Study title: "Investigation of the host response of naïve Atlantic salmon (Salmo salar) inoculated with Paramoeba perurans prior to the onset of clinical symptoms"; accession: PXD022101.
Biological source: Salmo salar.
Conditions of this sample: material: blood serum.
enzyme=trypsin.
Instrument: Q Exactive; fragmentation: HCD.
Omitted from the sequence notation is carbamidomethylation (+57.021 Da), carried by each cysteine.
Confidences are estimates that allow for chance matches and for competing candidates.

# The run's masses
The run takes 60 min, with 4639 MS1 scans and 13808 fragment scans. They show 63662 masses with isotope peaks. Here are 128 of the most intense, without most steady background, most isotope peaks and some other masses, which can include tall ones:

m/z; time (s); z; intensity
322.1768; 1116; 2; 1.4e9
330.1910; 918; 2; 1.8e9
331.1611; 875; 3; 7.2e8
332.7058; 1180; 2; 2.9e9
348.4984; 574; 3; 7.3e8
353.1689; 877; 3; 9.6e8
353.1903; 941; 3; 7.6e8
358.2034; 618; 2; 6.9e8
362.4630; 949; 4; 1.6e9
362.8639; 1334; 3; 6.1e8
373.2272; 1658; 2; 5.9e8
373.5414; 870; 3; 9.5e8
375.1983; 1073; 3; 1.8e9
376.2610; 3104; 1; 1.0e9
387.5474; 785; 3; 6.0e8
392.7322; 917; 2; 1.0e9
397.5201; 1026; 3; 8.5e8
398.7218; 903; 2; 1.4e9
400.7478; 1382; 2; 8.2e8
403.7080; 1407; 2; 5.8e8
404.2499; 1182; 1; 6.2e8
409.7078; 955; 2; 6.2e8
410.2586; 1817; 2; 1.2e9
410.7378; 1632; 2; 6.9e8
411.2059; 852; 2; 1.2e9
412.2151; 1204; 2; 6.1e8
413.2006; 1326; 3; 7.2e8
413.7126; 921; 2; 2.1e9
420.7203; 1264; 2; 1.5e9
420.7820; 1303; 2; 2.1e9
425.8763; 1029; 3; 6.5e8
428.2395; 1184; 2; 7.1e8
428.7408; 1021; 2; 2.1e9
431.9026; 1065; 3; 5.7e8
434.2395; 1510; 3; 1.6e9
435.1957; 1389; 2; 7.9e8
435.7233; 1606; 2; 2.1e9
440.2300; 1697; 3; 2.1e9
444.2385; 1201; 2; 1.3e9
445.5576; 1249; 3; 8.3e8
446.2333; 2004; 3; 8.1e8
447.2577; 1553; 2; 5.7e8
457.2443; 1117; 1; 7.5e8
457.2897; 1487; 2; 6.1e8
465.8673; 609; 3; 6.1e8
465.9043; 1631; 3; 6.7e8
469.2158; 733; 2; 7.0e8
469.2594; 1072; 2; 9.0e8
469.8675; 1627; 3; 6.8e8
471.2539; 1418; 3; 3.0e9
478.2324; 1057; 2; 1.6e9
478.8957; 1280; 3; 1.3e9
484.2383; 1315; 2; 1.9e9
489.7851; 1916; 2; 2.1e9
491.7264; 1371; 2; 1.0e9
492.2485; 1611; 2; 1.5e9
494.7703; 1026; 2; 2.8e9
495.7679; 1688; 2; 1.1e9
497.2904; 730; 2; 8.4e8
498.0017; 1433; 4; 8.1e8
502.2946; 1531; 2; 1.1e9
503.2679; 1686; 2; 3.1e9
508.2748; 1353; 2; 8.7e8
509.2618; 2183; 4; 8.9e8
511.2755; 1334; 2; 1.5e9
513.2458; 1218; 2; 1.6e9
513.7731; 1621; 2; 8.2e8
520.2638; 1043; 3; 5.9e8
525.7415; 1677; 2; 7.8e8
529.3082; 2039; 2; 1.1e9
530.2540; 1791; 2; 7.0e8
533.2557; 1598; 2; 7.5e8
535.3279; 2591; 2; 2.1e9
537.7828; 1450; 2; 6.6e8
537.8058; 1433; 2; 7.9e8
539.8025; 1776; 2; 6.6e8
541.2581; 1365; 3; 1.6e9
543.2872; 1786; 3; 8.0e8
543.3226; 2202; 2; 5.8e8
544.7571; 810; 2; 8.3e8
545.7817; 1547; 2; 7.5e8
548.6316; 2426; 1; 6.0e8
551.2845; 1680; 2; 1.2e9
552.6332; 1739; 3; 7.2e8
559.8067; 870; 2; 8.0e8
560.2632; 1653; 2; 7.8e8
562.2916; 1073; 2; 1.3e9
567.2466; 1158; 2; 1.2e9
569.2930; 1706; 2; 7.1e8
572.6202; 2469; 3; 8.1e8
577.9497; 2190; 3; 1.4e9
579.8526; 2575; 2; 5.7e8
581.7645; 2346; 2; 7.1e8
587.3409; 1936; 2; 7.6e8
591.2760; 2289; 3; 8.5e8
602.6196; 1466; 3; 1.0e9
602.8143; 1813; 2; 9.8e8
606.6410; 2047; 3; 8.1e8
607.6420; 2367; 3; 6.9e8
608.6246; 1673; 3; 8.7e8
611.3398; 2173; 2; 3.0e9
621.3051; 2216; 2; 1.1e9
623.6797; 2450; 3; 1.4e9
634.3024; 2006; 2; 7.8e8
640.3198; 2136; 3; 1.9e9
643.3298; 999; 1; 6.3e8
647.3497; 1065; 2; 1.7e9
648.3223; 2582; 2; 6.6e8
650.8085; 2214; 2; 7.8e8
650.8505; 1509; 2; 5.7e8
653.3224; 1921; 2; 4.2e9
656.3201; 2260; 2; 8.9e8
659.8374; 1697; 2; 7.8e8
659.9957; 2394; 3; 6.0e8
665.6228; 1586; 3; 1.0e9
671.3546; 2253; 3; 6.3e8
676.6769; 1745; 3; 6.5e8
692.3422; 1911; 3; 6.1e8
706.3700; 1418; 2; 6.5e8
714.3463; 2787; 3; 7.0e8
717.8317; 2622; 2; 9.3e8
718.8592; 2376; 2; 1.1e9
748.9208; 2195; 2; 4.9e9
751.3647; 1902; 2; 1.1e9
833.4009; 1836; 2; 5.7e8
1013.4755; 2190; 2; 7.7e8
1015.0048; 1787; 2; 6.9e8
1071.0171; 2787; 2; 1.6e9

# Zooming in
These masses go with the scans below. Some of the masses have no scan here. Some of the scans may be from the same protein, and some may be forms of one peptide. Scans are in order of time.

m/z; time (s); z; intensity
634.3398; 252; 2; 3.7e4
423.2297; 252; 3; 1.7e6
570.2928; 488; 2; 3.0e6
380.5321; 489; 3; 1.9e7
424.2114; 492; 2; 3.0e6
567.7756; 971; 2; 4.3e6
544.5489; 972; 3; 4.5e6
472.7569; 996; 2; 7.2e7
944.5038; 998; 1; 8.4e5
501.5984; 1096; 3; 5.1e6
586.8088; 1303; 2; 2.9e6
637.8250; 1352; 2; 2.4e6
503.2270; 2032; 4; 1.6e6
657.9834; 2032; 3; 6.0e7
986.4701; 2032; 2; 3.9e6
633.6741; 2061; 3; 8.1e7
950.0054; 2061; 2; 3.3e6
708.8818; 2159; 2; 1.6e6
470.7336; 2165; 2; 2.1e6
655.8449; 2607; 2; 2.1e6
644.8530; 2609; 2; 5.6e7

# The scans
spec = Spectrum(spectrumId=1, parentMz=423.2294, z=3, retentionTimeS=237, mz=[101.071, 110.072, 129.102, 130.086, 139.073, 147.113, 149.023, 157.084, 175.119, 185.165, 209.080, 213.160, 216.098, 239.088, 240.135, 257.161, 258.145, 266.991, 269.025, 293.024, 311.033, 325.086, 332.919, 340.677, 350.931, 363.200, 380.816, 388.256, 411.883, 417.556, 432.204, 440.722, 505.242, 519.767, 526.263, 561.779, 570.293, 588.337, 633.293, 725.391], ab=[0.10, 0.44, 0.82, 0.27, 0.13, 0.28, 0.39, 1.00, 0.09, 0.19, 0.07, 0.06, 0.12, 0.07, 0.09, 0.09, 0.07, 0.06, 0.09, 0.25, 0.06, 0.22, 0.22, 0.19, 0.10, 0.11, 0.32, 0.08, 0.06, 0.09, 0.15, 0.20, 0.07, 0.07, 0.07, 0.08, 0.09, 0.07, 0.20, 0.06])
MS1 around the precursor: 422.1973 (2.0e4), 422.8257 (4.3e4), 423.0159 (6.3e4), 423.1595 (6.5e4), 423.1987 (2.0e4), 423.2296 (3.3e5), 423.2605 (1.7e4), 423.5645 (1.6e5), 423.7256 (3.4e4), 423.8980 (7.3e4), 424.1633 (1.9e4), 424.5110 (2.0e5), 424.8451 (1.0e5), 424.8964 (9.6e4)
Putative IDs:
* KTNAQHAELQK (firm)
Source protein: Leucine-rich repeat-containing protein DDB_G0290503 isoform X1 (LOC106569441, A0ABM3CUI0)
Fragment ions: 129.102 [y1-H2O]; 110.072 [imm. H]; 147.113 [y1]; 130.086 [y1-NH3]; 440.722 [b8^2]; 340.677 [b6^2]; 432.204 [b8-NH3^2]; 363.200 [y6^2]; 101.071 [imm. Q]; 417.556 [parent-NH3^3]; 570.293 [y10^2]; 257.161 [y2-H2O]; 388.256 [y3]; 561.779 [y10-NH3^2]; 588.337 [y5]; 526.263 [b5-NH3]; 258.145 [y2-NH3]; 519.767 [y9^2]; 725.391 [y6]

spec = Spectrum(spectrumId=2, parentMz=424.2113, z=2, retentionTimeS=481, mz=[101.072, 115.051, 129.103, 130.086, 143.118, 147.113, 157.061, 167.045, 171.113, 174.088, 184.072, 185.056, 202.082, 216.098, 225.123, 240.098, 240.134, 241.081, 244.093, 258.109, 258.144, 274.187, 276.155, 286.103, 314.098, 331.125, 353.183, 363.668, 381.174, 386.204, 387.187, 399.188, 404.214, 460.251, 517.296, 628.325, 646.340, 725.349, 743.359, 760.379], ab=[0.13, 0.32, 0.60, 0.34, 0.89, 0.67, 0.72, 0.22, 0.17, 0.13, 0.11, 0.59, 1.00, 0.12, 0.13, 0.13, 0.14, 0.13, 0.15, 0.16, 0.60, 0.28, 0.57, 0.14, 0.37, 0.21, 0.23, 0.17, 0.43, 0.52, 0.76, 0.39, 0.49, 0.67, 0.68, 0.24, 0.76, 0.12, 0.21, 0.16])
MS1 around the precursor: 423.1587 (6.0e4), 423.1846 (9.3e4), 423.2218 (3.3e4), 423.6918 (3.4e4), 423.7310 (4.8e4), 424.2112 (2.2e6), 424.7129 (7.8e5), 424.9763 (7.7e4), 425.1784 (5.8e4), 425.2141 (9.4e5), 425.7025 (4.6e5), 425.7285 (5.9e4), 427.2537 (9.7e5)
Putative IDs:
* SNELQEK (firm)
Source protein: Leucine-rich repeat-containing protein DDB_G0290503 isoform X1 (LOC106569441, A0ABM3CUI0)
Fragment ions: 202.082 [b2]; 387.187 [y3-NH3]; 646.340 [y5]; 517.296 [y4]; 147.113 [y1]; 129.103 [y1-H2O]; 258.144 [y2-H2O]; 185.056 [b2-NH3]; 276.155 [y2]; 386.204 [y3-H2O]; 404.214 [y3]; 314.098 [b3-NH3]; 130.086 [y1-NH3]; 628.325 [y5-H2O]; 743.359 [y6-NH3]; 331.125 [b3]; 258.109 [int QE]; 760.379 [y6]; 244.093 [int NE]; 174.088 [a2]; 101.072 [imm. Q]; 240.098 [int QE-H2O]; 216.098 [int NE-CO]; 184.072 [b2-H2O]

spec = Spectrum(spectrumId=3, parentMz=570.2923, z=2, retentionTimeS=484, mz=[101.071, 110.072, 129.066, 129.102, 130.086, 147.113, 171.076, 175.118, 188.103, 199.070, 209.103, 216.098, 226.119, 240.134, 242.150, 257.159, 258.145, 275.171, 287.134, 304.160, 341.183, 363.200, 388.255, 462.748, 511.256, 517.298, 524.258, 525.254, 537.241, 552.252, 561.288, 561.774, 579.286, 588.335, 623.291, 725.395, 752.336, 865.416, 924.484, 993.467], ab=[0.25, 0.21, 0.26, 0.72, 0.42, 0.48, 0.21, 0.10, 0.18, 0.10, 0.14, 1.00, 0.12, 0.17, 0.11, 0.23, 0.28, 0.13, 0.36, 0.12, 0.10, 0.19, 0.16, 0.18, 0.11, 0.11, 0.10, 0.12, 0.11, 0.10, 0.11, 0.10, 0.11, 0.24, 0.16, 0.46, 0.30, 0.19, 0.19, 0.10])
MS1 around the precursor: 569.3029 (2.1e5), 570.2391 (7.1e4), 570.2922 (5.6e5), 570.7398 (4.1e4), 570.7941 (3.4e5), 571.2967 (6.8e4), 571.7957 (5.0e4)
Against scan 1, this peptide measures about 128.10 Da lighter. The peaks in common include that scan's y1, y3, y5, y6 and y6^2.
Putative IDs:
* TNAQHAELQK (firm)
Source protein: Leucine-rich repeat-containing protein DDB_G0290503 isoform X1 (LOC106569441, A0ABM3CUI0)
Fragment ions: 216.098 [b2]; 129.102 [y1-H2O]; 147.113 [y1]; 725.395 [y6]; 130.086 [y1-NH3]; 287.134 [b3]; 752.336 [b7]; 258.145 [y2-NH3]; 101.071 [imm. Q]; 588.335 [y5]; 257.159 [y2-H2O]; 110.072 [imm. H]; 924.484 [y8]; 363.200 [y6^2]; 865.416 [b8]; 462.748 [y8^2]; 188.103 [a2]; 623.291 [b6]; 388.255 [y3]; 209.103 [int HA]; 275.171 [y2]; 511.256 [y9-NH3^2]; 561.288 [parent-H2O^2]; 517.298 [y4]; 242.150 [int LQ]; 561.774 [parent-NH3^2]; 552.252 [b5]; 993.467 [b9]; 199.070 [b2-NH3]; 524.258 [a5]

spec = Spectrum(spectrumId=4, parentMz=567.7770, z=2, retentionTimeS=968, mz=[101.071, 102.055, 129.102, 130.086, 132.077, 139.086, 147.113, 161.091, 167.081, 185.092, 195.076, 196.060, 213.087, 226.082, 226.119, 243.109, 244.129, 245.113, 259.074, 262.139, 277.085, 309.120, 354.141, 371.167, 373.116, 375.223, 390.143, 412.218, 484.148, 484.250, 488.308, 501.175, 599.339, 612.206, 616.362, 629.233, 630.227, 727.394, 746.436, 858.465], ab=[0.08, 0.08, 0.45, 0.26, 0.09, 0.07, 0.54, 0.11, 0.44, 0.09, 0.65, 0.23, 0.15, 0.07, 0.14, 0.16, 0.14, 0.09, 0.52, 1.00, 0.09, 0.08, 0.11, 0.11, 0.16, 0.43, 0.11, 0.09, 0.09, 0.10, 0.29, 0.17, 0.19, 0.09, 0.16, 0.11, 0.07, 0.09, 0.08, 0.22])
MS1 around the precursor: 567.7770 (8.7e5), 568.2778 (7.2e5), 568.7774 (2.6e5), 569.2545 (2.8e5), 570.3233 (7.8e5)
Putative IDs:
* EM[Oxidation]NQQLIDK (firm)
Source protein: Leucine-rich repeat-containing protein DDB_G0290503 isoform X1 (LOC106569441, A0ABM3CUI0)
Fragment ions: 262.139 [y2]; 147.113 [y1]; 259.074 [b2-H2O]; 129.102 [y1-H2O]; 375.223 [y3]; 488.308 [y4]; 130.086 [y1-NH3]; 858.465 [y7]; 599.339 [y5-NH3]; 501.175 [b4-H2O]; 243.109 [int NQ]; 373.116 [b3-H2O]; 616.362 [y5]; 213.087 [b2-CH4SO]; 244.129 [y2-H2O]; 371.167 [int NQQ]; 629.233 [b5-H2O]; 390.143 [int M[Oxidation]NQ]; 484.250 [int NQQL]; 727.394 [y6-NH3]; 245.113 [y2-NH3]; 277.085 [b2]; 102.055 [a1]; 101.071 [imm. Q]

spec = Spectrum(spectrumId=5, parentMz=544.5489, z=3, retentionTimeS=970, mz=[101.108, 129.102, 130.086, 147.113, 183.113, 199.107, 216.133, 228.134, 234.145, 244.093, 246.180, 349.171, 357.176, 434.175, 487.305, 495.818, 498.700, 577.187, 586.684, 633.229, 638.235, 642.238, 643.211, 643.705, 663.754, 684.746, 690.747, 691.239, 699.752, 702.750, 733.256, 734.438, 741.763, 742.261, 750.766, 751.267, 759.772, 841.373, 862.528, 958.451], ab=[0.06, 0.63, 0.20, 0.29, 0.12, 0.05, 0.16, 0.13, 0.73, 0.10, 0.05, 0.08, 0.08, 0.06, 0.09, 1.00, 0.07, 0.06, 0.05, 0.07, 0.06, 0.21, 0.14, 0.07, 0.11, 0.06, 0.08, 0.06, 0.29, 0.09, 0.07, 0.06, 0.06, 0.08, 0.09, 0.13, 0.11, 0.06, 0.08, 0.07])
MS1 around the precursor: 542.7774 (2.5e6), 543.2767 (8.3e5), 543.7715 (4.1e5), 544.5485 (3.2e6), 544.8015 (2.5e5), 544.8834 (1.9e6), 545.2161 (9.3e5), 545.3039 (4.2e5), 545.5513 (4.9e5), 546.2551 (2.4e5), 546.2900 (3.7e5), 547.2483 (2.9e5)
Putative IDs:
* INELEGNSEGSDDSK with a calcium ion in place of two protons (+37.947 Da); the site is not settled (tentative)
Source protein: Leucine-rich repeat-containing protein DDB_G0290503 isoform X1 (LOC106569441, A0ABM3CUI0), if the peptide is right
Fragment ions: 234.145 [y2]; 129.102 [y1-H2O]; 147.113 [y1]; 130.086 [y1-NH3]; 216.133 [y2-H2O]; 751.267 [y14-NH3^2]; 228.134 [b2]; 759.772 [y14^2]; 750.766 [y14-H2O^2]; 702.750 [y13^2]; 349.171 [y3]; 357.176 [b3]; 101.108 [imm. K]; 638.235 [y12^2]

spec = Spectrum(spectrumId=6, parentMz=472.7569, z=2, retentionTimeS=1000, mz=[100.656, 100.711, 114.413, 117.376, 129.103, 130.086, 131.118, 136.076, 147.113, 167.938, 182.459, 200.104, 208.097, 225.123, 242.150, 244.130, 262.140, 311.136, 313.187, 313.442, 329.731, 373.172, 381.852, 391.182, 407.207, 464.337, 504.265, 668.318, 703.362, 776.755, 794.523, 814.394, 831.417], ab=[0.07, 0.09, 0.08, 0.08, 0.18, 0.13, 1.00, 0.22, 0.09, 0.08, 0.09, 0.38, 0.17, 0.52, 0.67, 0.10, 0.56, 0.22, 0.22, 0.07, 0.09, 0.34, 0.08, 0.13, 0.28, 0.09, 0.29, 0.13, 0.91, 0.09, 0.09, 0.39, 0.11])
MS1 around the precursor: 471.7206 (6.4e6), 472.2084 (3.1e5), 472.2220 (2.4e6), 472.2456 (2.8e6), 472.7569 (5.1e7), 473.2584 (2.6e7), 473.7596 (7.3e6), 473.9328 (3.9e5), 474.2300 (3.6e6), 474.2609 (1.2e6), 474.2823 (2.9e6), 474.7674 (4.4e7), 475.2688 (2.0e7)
Putative IDs:
* LQAQLEDK (firm)
Source protein: Leucine-rich repeat-containing protein DDB_G0290503 isoform X1 (LOC106569441, A0ABM3CUI0)
Fragment ions: 703.362 [y6]; 242.150 [b2]; 262.140 [y2]; 225.123 [b2-NH3]; 814.394 [y7-NH3]; 200.104 [int QA]; 373.172 [y3-H2O]; 504.265 [y4]; 407.207 [y7-H2O^2]; 313.187 [b3]; 129.103 [y1-H2O]; 391.182 [y3]; 130.086 [y1-NH3]; 831.417 [y7]; 244.130 [y2-H2O]; 147.113 [y1]

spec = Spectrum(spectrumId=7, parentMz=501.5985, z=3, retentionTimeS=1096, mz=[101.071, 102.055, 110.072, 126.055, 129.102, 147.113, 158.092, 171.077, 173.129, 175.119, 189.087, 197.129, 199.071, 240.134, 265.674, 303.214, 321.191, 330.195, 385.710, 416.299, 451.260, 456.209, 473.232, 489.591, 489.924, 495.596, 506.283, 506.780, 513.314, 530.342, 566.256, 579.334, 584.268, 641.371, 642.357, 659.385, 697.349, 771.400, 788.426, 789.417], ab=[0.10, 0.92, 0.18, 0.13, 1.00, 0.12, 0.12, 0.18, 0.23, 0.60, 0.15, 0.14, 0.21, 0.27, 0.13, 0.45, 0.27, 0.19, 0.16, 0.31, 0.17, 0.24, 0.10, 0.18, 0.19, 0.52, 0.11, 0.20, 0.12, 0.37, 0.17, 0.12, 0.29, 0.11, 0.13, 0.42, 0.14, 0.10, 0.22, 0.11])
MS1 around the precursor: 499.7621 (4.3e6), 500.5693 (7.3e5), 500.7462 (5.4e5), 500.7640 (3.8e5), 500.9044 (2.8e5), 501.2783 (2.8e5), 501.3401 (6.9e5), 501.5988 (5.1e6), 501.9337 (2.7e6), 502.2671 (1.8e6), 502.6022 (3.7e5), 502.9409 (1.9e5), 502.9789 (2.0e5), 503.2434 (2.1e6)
Putative IDs:
* ESEKQLEENIKR (firm)
Source protein: Leucine-rich repeat-containing protein DDB_G0290503 isoform X1 (LOC106569441, A0ABM3CUI0)
Fragment ions: 102.055 [a1]; 175.119 [y1]; 495.596 [parent-H2O^3]; 303.214 [y2]; 659.385 [y5]; 530.342 [y4]; 416.299 [y3]; 584.268 [b5-H2O]; 321.191 [y5-H2O^2]; 456.209 [b4-H2O]; 788.426 [y6]; 199.071 [b2-H2O]; 506.780 [y8-NH3^2]; 330.195 [y5^2]; 451.260 [y7^2]; 385.710 [y6-H2O^2]; 189.087 [a2]; 697.349 [b6-H2O]; 642.357 [y5-NH3]; 265.674 [y4^2]; 579.334 [y9^2]; 158.092 [y1-NH3]; 513.314 [y4-NH3]; 506.283 [y8-H2O^2]; 641.371 [y5-H2O]; 101.071 [imm. Q]; 771.400 [y6-NH3]

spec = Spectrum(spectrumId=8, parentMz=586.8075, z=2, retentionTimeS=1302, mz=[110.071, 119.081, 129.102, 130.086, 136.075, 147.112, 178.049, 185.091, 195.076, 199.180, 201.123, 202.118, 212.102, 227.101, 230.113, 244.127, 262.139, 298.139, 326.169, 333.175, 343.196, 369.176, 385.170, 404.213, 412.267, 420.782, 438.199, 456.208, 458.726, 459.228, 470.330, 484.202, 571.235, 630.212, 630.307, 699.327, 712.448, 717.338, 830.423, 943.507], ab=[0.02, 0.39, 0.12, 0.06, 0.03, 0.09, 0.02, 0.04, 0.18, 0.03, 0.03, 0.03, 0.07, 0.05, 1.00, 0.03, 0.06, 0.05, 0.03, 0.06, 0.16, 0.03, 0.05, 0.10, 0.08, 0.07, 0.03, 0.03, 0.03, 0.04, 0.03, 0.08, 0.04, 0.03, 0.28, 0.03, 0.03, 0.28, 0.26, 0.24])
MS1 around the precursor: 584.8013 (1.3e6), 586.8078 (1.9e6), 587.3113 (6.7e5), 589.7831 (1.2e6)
Putative IDs:
* TQIISPEAADK (good)
Source protein: Leucine-rich repeat-containing protein DDB_G0290503 isoform X1 (LOC106569441, A0ABM3CUI0)
Fragment ions: 230.113 [b2]; 630.307 [y6]; 717.338 [y7]; 830.423 [y8]; 943.507 [y9]; 343.196 [b3]; 129.102 [y1-H2O]; 404.213 [y4]; 147.112 [y1]; 484.202 [int PEAAD]; 212.102 [b2-H2O]; 130.086 [y1-NH3]; 333.175 [y3]; 262.139 [y2]; 298.139 [int PEA]; 227.101 [int PE]; 385.170 [int SPEA]; 185.091 [int SP]; 369.176 [int PEAA]; 202.118 [a2]; 699.327 [y7-H2O]; 201.123 [int IS]; 326.169 [b3-NH3]; 244.127 [y2-H2O]

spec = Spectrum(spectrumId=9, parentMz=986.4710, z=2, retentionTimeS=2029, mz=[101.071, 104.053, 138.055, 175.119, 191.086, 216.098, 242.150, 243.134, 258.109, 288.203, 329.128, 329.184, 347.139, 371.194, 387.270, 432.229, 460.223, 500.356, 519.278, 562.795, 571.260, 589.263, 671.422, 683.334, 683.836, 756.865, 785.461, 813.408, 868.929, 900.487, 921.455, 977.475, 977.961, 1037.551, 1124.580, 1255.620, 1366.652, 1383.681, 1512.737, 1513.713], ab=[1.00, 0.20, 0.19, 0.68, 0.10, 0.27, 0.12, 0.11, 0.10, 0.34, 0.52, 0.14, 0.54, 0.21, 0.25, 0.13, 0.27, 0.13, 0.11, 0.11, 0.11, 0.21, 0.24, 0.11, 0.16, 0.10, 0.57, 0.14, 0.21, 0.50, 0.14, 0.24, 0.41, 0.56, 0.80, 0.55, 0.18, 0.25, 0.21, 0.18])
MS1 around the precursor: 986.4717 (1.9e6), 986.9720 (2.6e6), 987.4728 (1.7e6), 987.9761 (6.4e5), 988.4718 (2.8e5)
Putative IDs:
* MSQLEQMSHDNGNLVLR (firm)
Source protein: Leucine-rich repeat-containing protein DDB_G0290503 isoform X1 (LOC106569441, A0ABM3CUI0)
Fragment ions: 101.071 [imm. Q]; 1124.580 [y10]; 175.119 [y1]; 785.461 [y7]; 1037.551 [y9]; 1255.620 [y11]; 347.139 [b3]; 329.128 [b3-H2O]; 900.487 [y8]; 977.961 [parent-NH3^2]; 288.203 [y2]; 216.098 [int SQ]; 460.223 [b4]; 387.270 [y3]; 1383.681 [y12]; 977.475 [parent-H2O^2]; 671.422 [y6]; 1512.737 [y13]; 589.263 [b5]; 371.194 [int QLE]; 868.929 [y15-NH3^2]; 104.053 [imm. M]; 1366.652 [y12-NH3]; 683.836 [y12-NH3^2]; 329.184 [int SQL]; 813.408 [y14^2]; 500.356 [y4]; 432.229 [a4]; 242.150 [int QL]; 562.795 [y10^2]; 571.260 [b5-H2O]; 683.334 [y12-H2O^2]; 519.278 [y9^2]; 243.134 [int LE]; 756.865 [y13^2]; 191.086 [a2]; 258.109 [int EQ]

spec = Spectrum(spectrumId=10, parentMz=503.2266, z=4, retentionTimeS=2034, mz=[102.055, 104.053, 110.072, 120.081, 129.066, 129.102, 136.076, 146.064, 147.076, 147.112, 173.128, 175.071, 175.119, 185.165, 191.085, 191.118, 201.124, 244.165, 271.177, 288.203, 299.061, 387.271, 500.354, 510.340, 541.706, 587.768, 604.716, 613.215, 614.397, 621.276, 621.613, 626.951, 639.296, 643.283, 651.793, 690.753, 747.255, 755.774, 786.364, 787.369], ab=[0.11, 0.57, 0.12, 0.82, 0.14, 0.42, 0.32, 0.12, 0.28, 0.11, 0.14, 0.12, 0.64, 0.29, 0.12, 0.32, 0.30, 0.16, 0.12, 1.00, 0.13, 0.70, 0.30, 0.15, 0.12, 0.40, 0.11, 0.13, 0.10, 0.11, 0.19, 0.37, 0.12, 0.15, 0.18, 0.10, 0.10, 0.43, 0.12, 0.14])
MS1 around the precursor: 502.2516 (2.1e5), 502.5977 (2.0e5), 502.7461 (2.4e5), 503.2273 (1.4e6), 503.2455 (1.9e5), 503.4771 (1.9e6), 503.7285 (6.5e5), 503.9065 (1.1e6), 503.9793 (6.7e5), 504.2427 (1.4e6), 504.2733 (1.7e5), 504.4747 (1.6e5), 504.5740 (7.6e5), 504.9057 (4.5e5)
Putative IDs:
* MSQLEQMSHDNGNLVLR and a calcium ion in place of two protons (+37.947 Da), position not fixed by the fragments (tentative)
Source protein: Leucine-rich repeat-containing protein DDB_G0290503 isoform X1 (LOC106569441, A0ABM3CUI0), if the peptide is right
Fragment ions: 288.203 [y2]; 387.271 [y3]; 175.119 [y1]; 104.053 [imm. M]; 755.774 [b13^2]; 626.951 [y16^3]; 500.354 [y4]; 613.215 [b10^2]; 110.072 [imm. H]; 191.085 [a2]; 271.177 [y2-NH3]; 614.397 [y5]; 747.255 [b13-NH3^2]

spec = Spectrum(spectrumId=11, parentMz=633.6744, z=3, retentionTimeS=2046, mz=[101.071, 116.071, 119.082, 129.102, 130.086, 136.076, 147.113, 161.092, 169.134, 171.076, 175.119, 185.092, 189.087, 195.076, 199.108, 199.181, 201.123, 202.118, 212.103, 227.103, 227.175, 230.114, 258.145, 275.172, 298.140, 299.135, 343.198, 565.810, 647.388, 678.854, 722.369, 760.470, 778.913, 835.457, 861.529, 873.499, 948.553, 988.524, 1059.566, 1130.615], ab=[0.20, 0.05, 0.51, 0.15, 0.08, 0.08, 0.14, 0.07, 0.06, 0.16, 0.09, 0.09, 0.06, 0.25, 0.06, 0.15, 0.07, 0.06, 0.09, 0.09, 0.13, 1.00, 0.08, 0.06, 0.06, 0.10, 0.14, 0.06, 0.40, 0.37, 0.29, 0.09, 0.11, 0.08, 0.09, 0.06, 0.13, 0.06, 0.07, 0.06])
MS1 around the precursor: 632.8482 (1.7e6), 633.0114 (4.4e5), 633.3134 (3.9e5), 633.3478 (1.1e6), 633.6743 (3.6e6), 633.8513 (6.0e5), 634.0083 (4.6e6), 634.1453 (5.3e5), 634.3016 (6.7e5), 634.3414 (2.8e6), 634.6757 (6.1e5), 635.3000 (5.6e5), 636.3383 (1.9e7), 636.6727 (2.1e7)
Compared with scan 8, this peptide measures about 726.40 Da heavier. Shared peaks include that scan's b2, b3 and y1. Shifted by that mass: that scan's y2 to 988.524 (y8 here), y3 to 1059.566 (y9 here), y4 to 1130.615 (y10 here).
Putative IDs:
* TQIISPEAADKIDELQK (firm)
Source protein: Leucine-rich repeat-containing protein DDB_G0290503 isoform X1 (LOC106569441, A0ABM3CUI0)
Fragment ions: 230.114 [b2]; 678.854 [y12^2]; 722.369 [y13^2]; 101.071 [imm. Q]; 129.102 [y1-H2O]; 199.181 [int II-CO]; 147.113 [y1]; 343.198 [b3]; 227.175 [int II]; 778.913 [y14^2]; 212.103 [b2-H2O]; 227.103 [int PE]; 185.092 [int SP]; 835.457 [y15^2]; 258.145 [y2-NH3]; 130.086 [y1-NH3]; 201.123 [int IS]; 1059.566 [y9]; 298.140 [int PEA]; 1130.615 [y10]; 873.499 [y7]; 275.172 [y2]; 988.524 [y8]; 199.108 [int PE-CO]; 565.810 [y10^2]; 202.118 [a2]

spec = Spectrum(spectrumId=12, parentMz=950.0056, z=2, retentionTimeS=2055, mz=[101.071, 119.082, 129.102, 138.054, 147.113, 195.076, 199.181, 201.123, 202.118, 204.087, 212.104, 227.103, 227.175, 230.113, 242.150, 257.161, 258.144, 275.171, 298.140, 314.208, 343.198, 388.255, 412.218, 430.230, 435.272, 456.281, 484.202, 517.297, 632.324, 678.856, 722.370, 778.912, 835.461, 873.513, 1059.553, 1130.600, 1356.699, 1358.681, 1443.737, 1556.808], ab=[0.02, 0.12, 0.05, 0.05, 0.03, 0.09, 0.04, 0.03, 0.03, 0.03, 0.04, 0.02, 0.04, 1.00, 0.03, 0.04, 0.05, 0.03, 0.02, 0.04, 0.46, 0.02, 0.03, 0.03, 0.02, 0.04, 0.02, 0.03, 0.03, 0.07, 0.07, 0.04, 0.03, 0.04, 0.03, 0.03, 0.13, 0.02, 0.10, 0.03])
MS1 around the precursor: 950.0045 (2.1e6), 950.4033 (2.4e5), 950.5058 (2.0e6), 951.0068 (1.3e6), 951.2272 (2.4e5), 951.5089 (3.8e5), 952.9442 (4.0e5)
The same neutral mass as scan 11, at another charge and at about the same time. Recurring here: that scan's b3, y1, y2, y10, y12^2, y13^2, y14^2 and y15^2.
Putative IDs:
* TQIISPEAADKIDELQK (firm)
Source protein: Leucine-rich repeat-containing protein DDB_G0290503 isoform X1 (LOC106569441, A0ABM3CUI0)
Fragment ions: 230.113 [b2]; 343.198 [b3]; 1356.699 [y12]; 1443.737 [y13]; 678.856 [y12^2]; 722.370 [y13^2]; 258.144 [y2-NH3]; 129.102 [y1-H2O]; 778.912 [y14^2]; 227.175 [int II]; 456.281 [b4]; 314.208 [int IIS]; 199.181 [int II-CO]; 212.104 [b2-H2O]; 257.161 [y2-H2O]; 632.324 [y5]; 275.171 [y2]; 147.113 [y1]; 1556.808 [y14]; 201.123 [int IS]; 242.150 [int QI]; 202.118 [a2]; 1130.600 [y10]; 517.297 [y4]; 835.461 [y15^2]; 101.071 [imm. Q]; 388.255 [y3]; 298.140 [int PEA]; 227.103 [int PE]; 484.202 [int PEAAD]

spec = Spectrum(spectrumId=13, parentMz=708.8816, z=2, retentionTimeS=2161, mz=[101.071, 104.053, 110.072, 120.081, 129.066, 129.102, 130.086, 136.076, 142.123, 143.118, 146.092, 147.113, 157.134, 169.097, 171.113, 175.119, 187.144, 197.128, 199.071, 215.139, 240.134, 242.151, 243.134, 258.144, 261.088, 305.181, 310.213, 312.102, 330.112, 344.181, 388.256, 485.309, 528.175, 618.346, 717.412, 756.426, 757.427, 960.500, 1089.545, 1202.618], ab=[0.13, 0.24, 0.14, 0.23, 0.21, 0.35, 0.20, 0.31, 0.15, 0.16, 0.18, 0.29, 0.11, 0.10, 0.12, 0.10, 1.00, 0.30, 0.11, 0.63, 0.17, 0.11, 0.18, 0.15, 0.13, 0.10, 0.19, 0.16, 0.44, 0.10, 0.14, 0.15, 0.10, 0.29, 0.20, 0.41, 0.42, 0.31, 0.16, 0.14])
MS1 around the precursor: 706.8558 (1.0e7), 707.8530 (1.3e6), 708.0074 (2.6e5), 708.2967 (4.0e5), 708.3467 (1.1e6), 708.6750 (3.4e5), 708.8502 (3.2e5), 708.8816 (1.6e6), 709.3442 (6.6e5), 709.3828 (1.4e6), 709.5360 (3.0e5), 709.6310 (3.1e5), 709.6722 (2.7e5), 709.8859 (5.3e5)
Putative IDs:
* ITLENEVTELQK (firm)
Source protein: Leucine-rich repeat-containing protein DDB_G0290503 isoform X1 (LOC106569441, A0ABM3CUI0)
Fragment ions: 187.144 [a2]; 215.139 [b2]; 129.102 [y1-H2O]; 960.500 [y8]; 197.128 [b2-H2O]; 147.113 [y1]; 618.346 [y5]; 717.412 [y6]; 130.086 [y1-NH3]; 310.213 [b3-H2O]; 243.134 [int LE]; 1089.545 [y9]; 258.144 [y2-NH3]; 1202.618 [y10]; 388.256 [y3]; 101.071 [imm. Q]; 242.151 [int LQ]; 344.181 [int TLE]

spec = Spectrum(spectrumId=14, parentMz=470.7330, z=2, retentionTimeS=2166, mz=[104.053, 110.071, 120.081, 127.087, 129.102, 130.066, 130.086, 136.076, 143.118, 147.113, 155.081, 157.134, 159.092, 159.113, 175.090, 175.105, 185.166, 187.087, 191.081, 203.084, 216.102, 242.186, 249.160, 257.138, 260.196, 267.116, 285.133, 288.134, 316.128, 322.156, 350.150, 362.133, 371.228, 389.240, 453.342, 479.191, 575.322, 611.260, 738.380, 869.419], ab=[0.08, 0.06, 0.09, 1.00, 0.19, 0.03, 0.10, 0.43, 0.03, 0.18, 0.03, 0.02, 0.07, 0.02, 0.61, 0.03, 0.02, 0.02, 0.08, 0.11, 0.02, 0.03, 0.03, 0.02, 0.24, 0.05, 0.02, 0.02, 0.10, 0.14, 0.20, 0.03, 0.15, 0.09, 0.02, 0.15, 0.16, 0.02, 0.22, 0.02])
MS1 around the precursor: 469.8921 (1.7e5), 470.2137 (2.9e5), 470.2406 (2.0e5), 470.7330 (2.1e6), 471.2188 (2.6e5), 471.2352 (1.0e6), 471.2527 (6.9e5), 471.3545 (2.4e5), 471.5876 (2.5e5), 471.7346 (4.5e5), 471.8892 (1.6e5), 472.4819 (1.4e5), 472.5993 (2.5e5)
Putative IDs:
* AMYWELK (firm)
Source protein: Selenoprotein Pb (selenop2, A0A1S3LYL7)
Fragment ions: 175.090 [a2]; 136.076 [imm. Y]; 260.196 [y2]; 738.380 [y5]; 350.150 [int YW]; 129.102 [y1-H2O]; 147.113 [y1]; 575.322 [y4]; 371.228 [y3-H2O]; 479.191 [int YWE]; 322.156 [int YW-CO]; 203.084 [b2]; 130.086 [y1-NH3]; 316.128 [int WE]; 389.240 [y3]; 104.053 [imm. M]; 159.092 [imm. W]; 242.186 [y2-H2O]; 869.419 [y6]; 288.134 [int WE-CO]

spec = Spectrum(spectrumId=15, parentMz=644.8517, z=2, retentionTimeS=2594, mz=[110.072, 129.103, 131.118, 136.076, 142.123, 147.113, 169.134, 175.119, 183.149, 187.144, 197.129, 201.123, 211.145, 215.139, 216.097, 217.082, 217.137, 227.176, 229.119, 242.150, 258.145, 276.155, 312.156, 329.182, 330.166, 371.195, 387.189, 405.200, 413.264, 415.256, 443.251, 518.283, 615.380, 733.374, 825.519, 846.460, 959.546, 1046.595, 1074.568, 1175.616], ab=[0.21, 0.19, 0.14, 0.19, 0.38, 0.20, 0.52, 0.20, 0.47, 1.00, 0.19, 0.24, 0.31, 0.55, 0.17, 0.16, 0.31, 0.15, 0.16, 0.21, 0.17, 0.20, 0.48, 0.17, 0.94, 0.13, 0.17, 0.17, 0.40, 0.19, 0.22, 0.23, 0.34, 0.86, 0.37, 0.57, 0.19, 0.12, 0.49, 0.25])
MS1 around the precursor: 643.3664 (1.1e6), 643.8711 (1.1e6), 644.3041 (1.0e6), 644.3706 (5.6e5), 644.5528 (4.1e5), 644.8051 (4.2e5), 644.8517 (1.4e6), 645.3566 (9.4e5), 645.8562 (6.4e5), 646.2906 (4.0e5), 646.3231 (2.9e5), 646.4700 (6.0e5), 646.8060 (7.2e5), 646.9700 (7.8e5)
Putative IDs:
* ITDLLSQLEEK (firm)
Source protein: Leucine-rich repeat-containing protein DDB_G0290503 isoform X1 (LOC106569441, A0ABM3CUI0)
Fragment ions: 187.144 [a2]; 330.166 [b3]; 733.374 [y6]; 846.460 [y7]; 215.139 [b2]; 1074.568 [y9]; 312.156 [b3-H2O]; 1175.616 [y10]; 201.123 [int LS]; 518.283 [y4]; 443.251 [b4]; 242.150 [int QL]; 276.155 [y2]; 147.113 [y1]; 129.103 [y1-H2O]; 197.129 [b2-H2O]; 959.546 [y8]; 415.256 [a4]; 387.189 [y3-H2O]; 216.097 [int SQ]; 329.182 [int LSQ]; 258.145 [y2-H2O]; 405.200 [y3]; 229.119 [int DL]; 217.082 [int TD]; 227.176 [int LL]; 371.195 [int QLE]

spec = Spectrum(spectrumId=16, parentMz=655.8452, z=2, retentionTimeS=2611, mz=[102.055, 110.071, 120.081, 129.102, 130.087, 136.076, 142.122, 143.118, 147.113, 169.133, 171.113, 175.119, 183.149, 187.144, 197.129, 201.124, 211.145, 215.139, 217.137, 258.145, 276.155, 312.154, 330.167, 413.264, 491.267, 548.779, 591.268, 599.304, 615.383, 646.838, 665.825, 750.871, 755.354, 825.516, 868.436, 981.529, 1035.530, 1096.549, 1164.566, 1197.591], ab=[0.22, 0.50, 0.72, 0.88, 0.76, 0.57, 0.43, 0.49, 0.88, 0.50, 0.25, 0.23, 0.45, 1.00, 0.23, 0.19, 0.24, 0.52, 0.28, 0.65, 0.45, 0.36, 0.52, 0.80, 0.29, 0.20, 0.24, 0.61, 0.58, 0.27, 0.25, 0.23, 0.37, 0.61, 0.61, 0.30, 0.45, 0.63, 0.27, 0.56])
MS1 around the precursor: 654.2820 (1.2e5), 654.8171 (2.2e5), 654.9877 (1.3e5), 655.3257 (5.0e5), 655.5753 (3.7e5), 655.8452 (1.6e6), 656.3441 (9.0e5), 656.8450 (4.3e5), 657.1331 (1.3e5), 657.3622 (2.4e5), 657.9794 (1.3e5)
Against scan 15, the neutral mass is about 21.99 Da heavier. Recurring here: scan 15's b2, b3, y1 and y2. Moved by the same mass: that scan's y6 to 755.354, y7 to 868.436, y8 to 981.529, y9 to 1096.549, y10 to 1197.591.
Putative IDs:
* ITDLLSQLEEK plus a sodium ion in place of a proton (+21.982 Da), site not determined (good)
Source protein: Leucine-rich repeat-containing protein DDB_G0290503 isoform X1 (LOC106569441, A0ABM3CUI0)
Fragment ions: 187.144 [a2]; 147.113 [y1]; 129.102 [y1-H2O]; 130.087 [y1-NH3]; 258.145 [y2-H2O]; 1096.549 [y9]; 599.304 [y10^2]; 868.436 [y7]; 1197.591 [y10]; 215.139 [b2]; 330.167 [b3]; 276.155 [y2]; 1035.530 [b9]; 755.354 [y6]; 312.154 [b3-H2O]; 981.529 [y8]; 491.267 [y8^2]; 1164.566 [b10]; 646.838 [parent-H2O^2]; 197.129 [b2-H2O]; 102.055 [imm. E]; 548.779 [y9^2]; 201.124 [int LS]

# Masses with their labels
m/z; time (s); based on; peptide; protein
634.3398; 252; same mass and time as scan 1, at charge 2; KTNAQHAELQK; Leucine-rich repeat-containing protein DDB_G0290503 isoform X1 (A0ABM3CUI0)
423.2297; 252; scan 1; KTNAQHAELQK; Leucine-rich repeat-containing protein DDB_G0290503 isoform X1 (A0ABM3CUI0)
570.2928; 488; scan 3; TNAQHAELQK; Leucine-rich repeat-containing protein DDB_G0290503 isoform X1 (A0ABM3CUI0)
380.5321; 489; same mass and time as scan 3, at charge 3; TNAQHAELQK; Leucine-rich repeat-containing protein DDB_G0290503 isoform X1 (A0ABM3CUI0)
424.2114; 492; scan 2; SNELQEK; Leucine-rich repeat-containing protein DDB_G0290503 isoform X1 (A0ABM3CUI0)
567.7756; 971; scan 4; EM[Oxidation]NQQLIDK; Leucine-rich repeat-containing protein DDB_G0290503 isoform X1 (A0ABM3CUI0)
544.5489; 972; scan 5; INELEGNSEGSDDSK and a calcium ion in place of two protons (+37.947 Da), position not fixed by the fragments (only a guess); Leucine-rich repeat-containing protein DDB_G0290503 isoform X1 (A0ABM3CUI0), if the peptide is right
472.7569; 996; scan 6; LQAQLEDK; Leucine-rich repeat-containing protein DDB_G0290503 isoform X1 (A0ABM3CUI0)
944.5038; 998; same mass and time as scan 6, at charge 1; LQAQLEDK; Leucine-rich repeat-containing protein DDB_G0290503 isoform X1 (A0ABM3CUI0)
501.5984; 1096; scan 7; ESEKQLEENIKR; Leucine-rich repeat-containing protein DDB_G0290503 isoform X1 (A0ABM3CUI0)
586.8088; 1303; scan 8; TQIISPEAADK; Leucine-rich repeat-containing protein DDB_G0290503 isoform X1 (A0ABM3CUI0)
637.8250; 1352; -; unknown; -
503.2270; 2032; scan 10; MSQLEQMSHDNGNLVLR plus a calcium ion in place of two protons (+37.947 Da), site not determined (only a guess); Leucine-rich repeat-containing protein DDB_G0290503 isoform X1 (A0ABM3CUI0), if the peptide is right
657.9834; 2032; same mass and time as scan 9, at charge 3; MSQLEQMSHDNGNLVLR; Leucine-rich repeat-containing protein DDB_G0290503 isoform X1 (A0ABM3CUI0)
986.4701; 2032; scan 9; MSQLEQMSHDNGNLVLR; Leucine-rich repeat-containing protein DDB_G0290503 isoform X1 (A0ABM3CUI0)
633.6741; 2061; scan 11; TQIISPEAADKIDELQK; Leucine-rich repeat-containing protein DDB_G0290503 isoform X1 (A0ABM3CUI0)
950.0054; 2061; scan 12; TQIISPEAADKIDELQK; Leucine-rich repeat-containing protein DDB_G0290503 isoform X1 (A0ABM3CUI0)
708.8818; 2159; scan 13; ITLENEVTELQK; Leucine-rich repeat-containing protein DDB_G0290503 isoform X1 (A0ABM3CUI0)
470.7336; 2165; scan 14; AMYWELK; selenop2
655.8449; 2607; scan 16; ITDLLSQLEEK plus a sodium ion in place of a proton (+21.982 Da), site not determined; Leucine-rich repeat-containing protein DDB_G0290503 isoform X1 (A0ABM3CUI0)
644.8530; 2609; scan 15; ITDLLSQLEEK; Leucine-rich repeat-containing protein DDB_G0290503 isoform X1 (A0ABM3CUI0)

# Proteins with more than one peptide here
- Scans 1, 2, 3, 4, 6, 7, 8, 9, 11, 12, 13, 15 and 16: 11 peptides of Leucine-rich repeat-containing protein DDB_G0290503 isoform X1 (LOC106569441, A0ABM3CUI0). These scans cover residues 141-165, 189-199, 277-288, 310-318, 355-365, 502-518, 531-537 and 685-696 of its 2322 residues. Scans 5 and 10 may belong here too.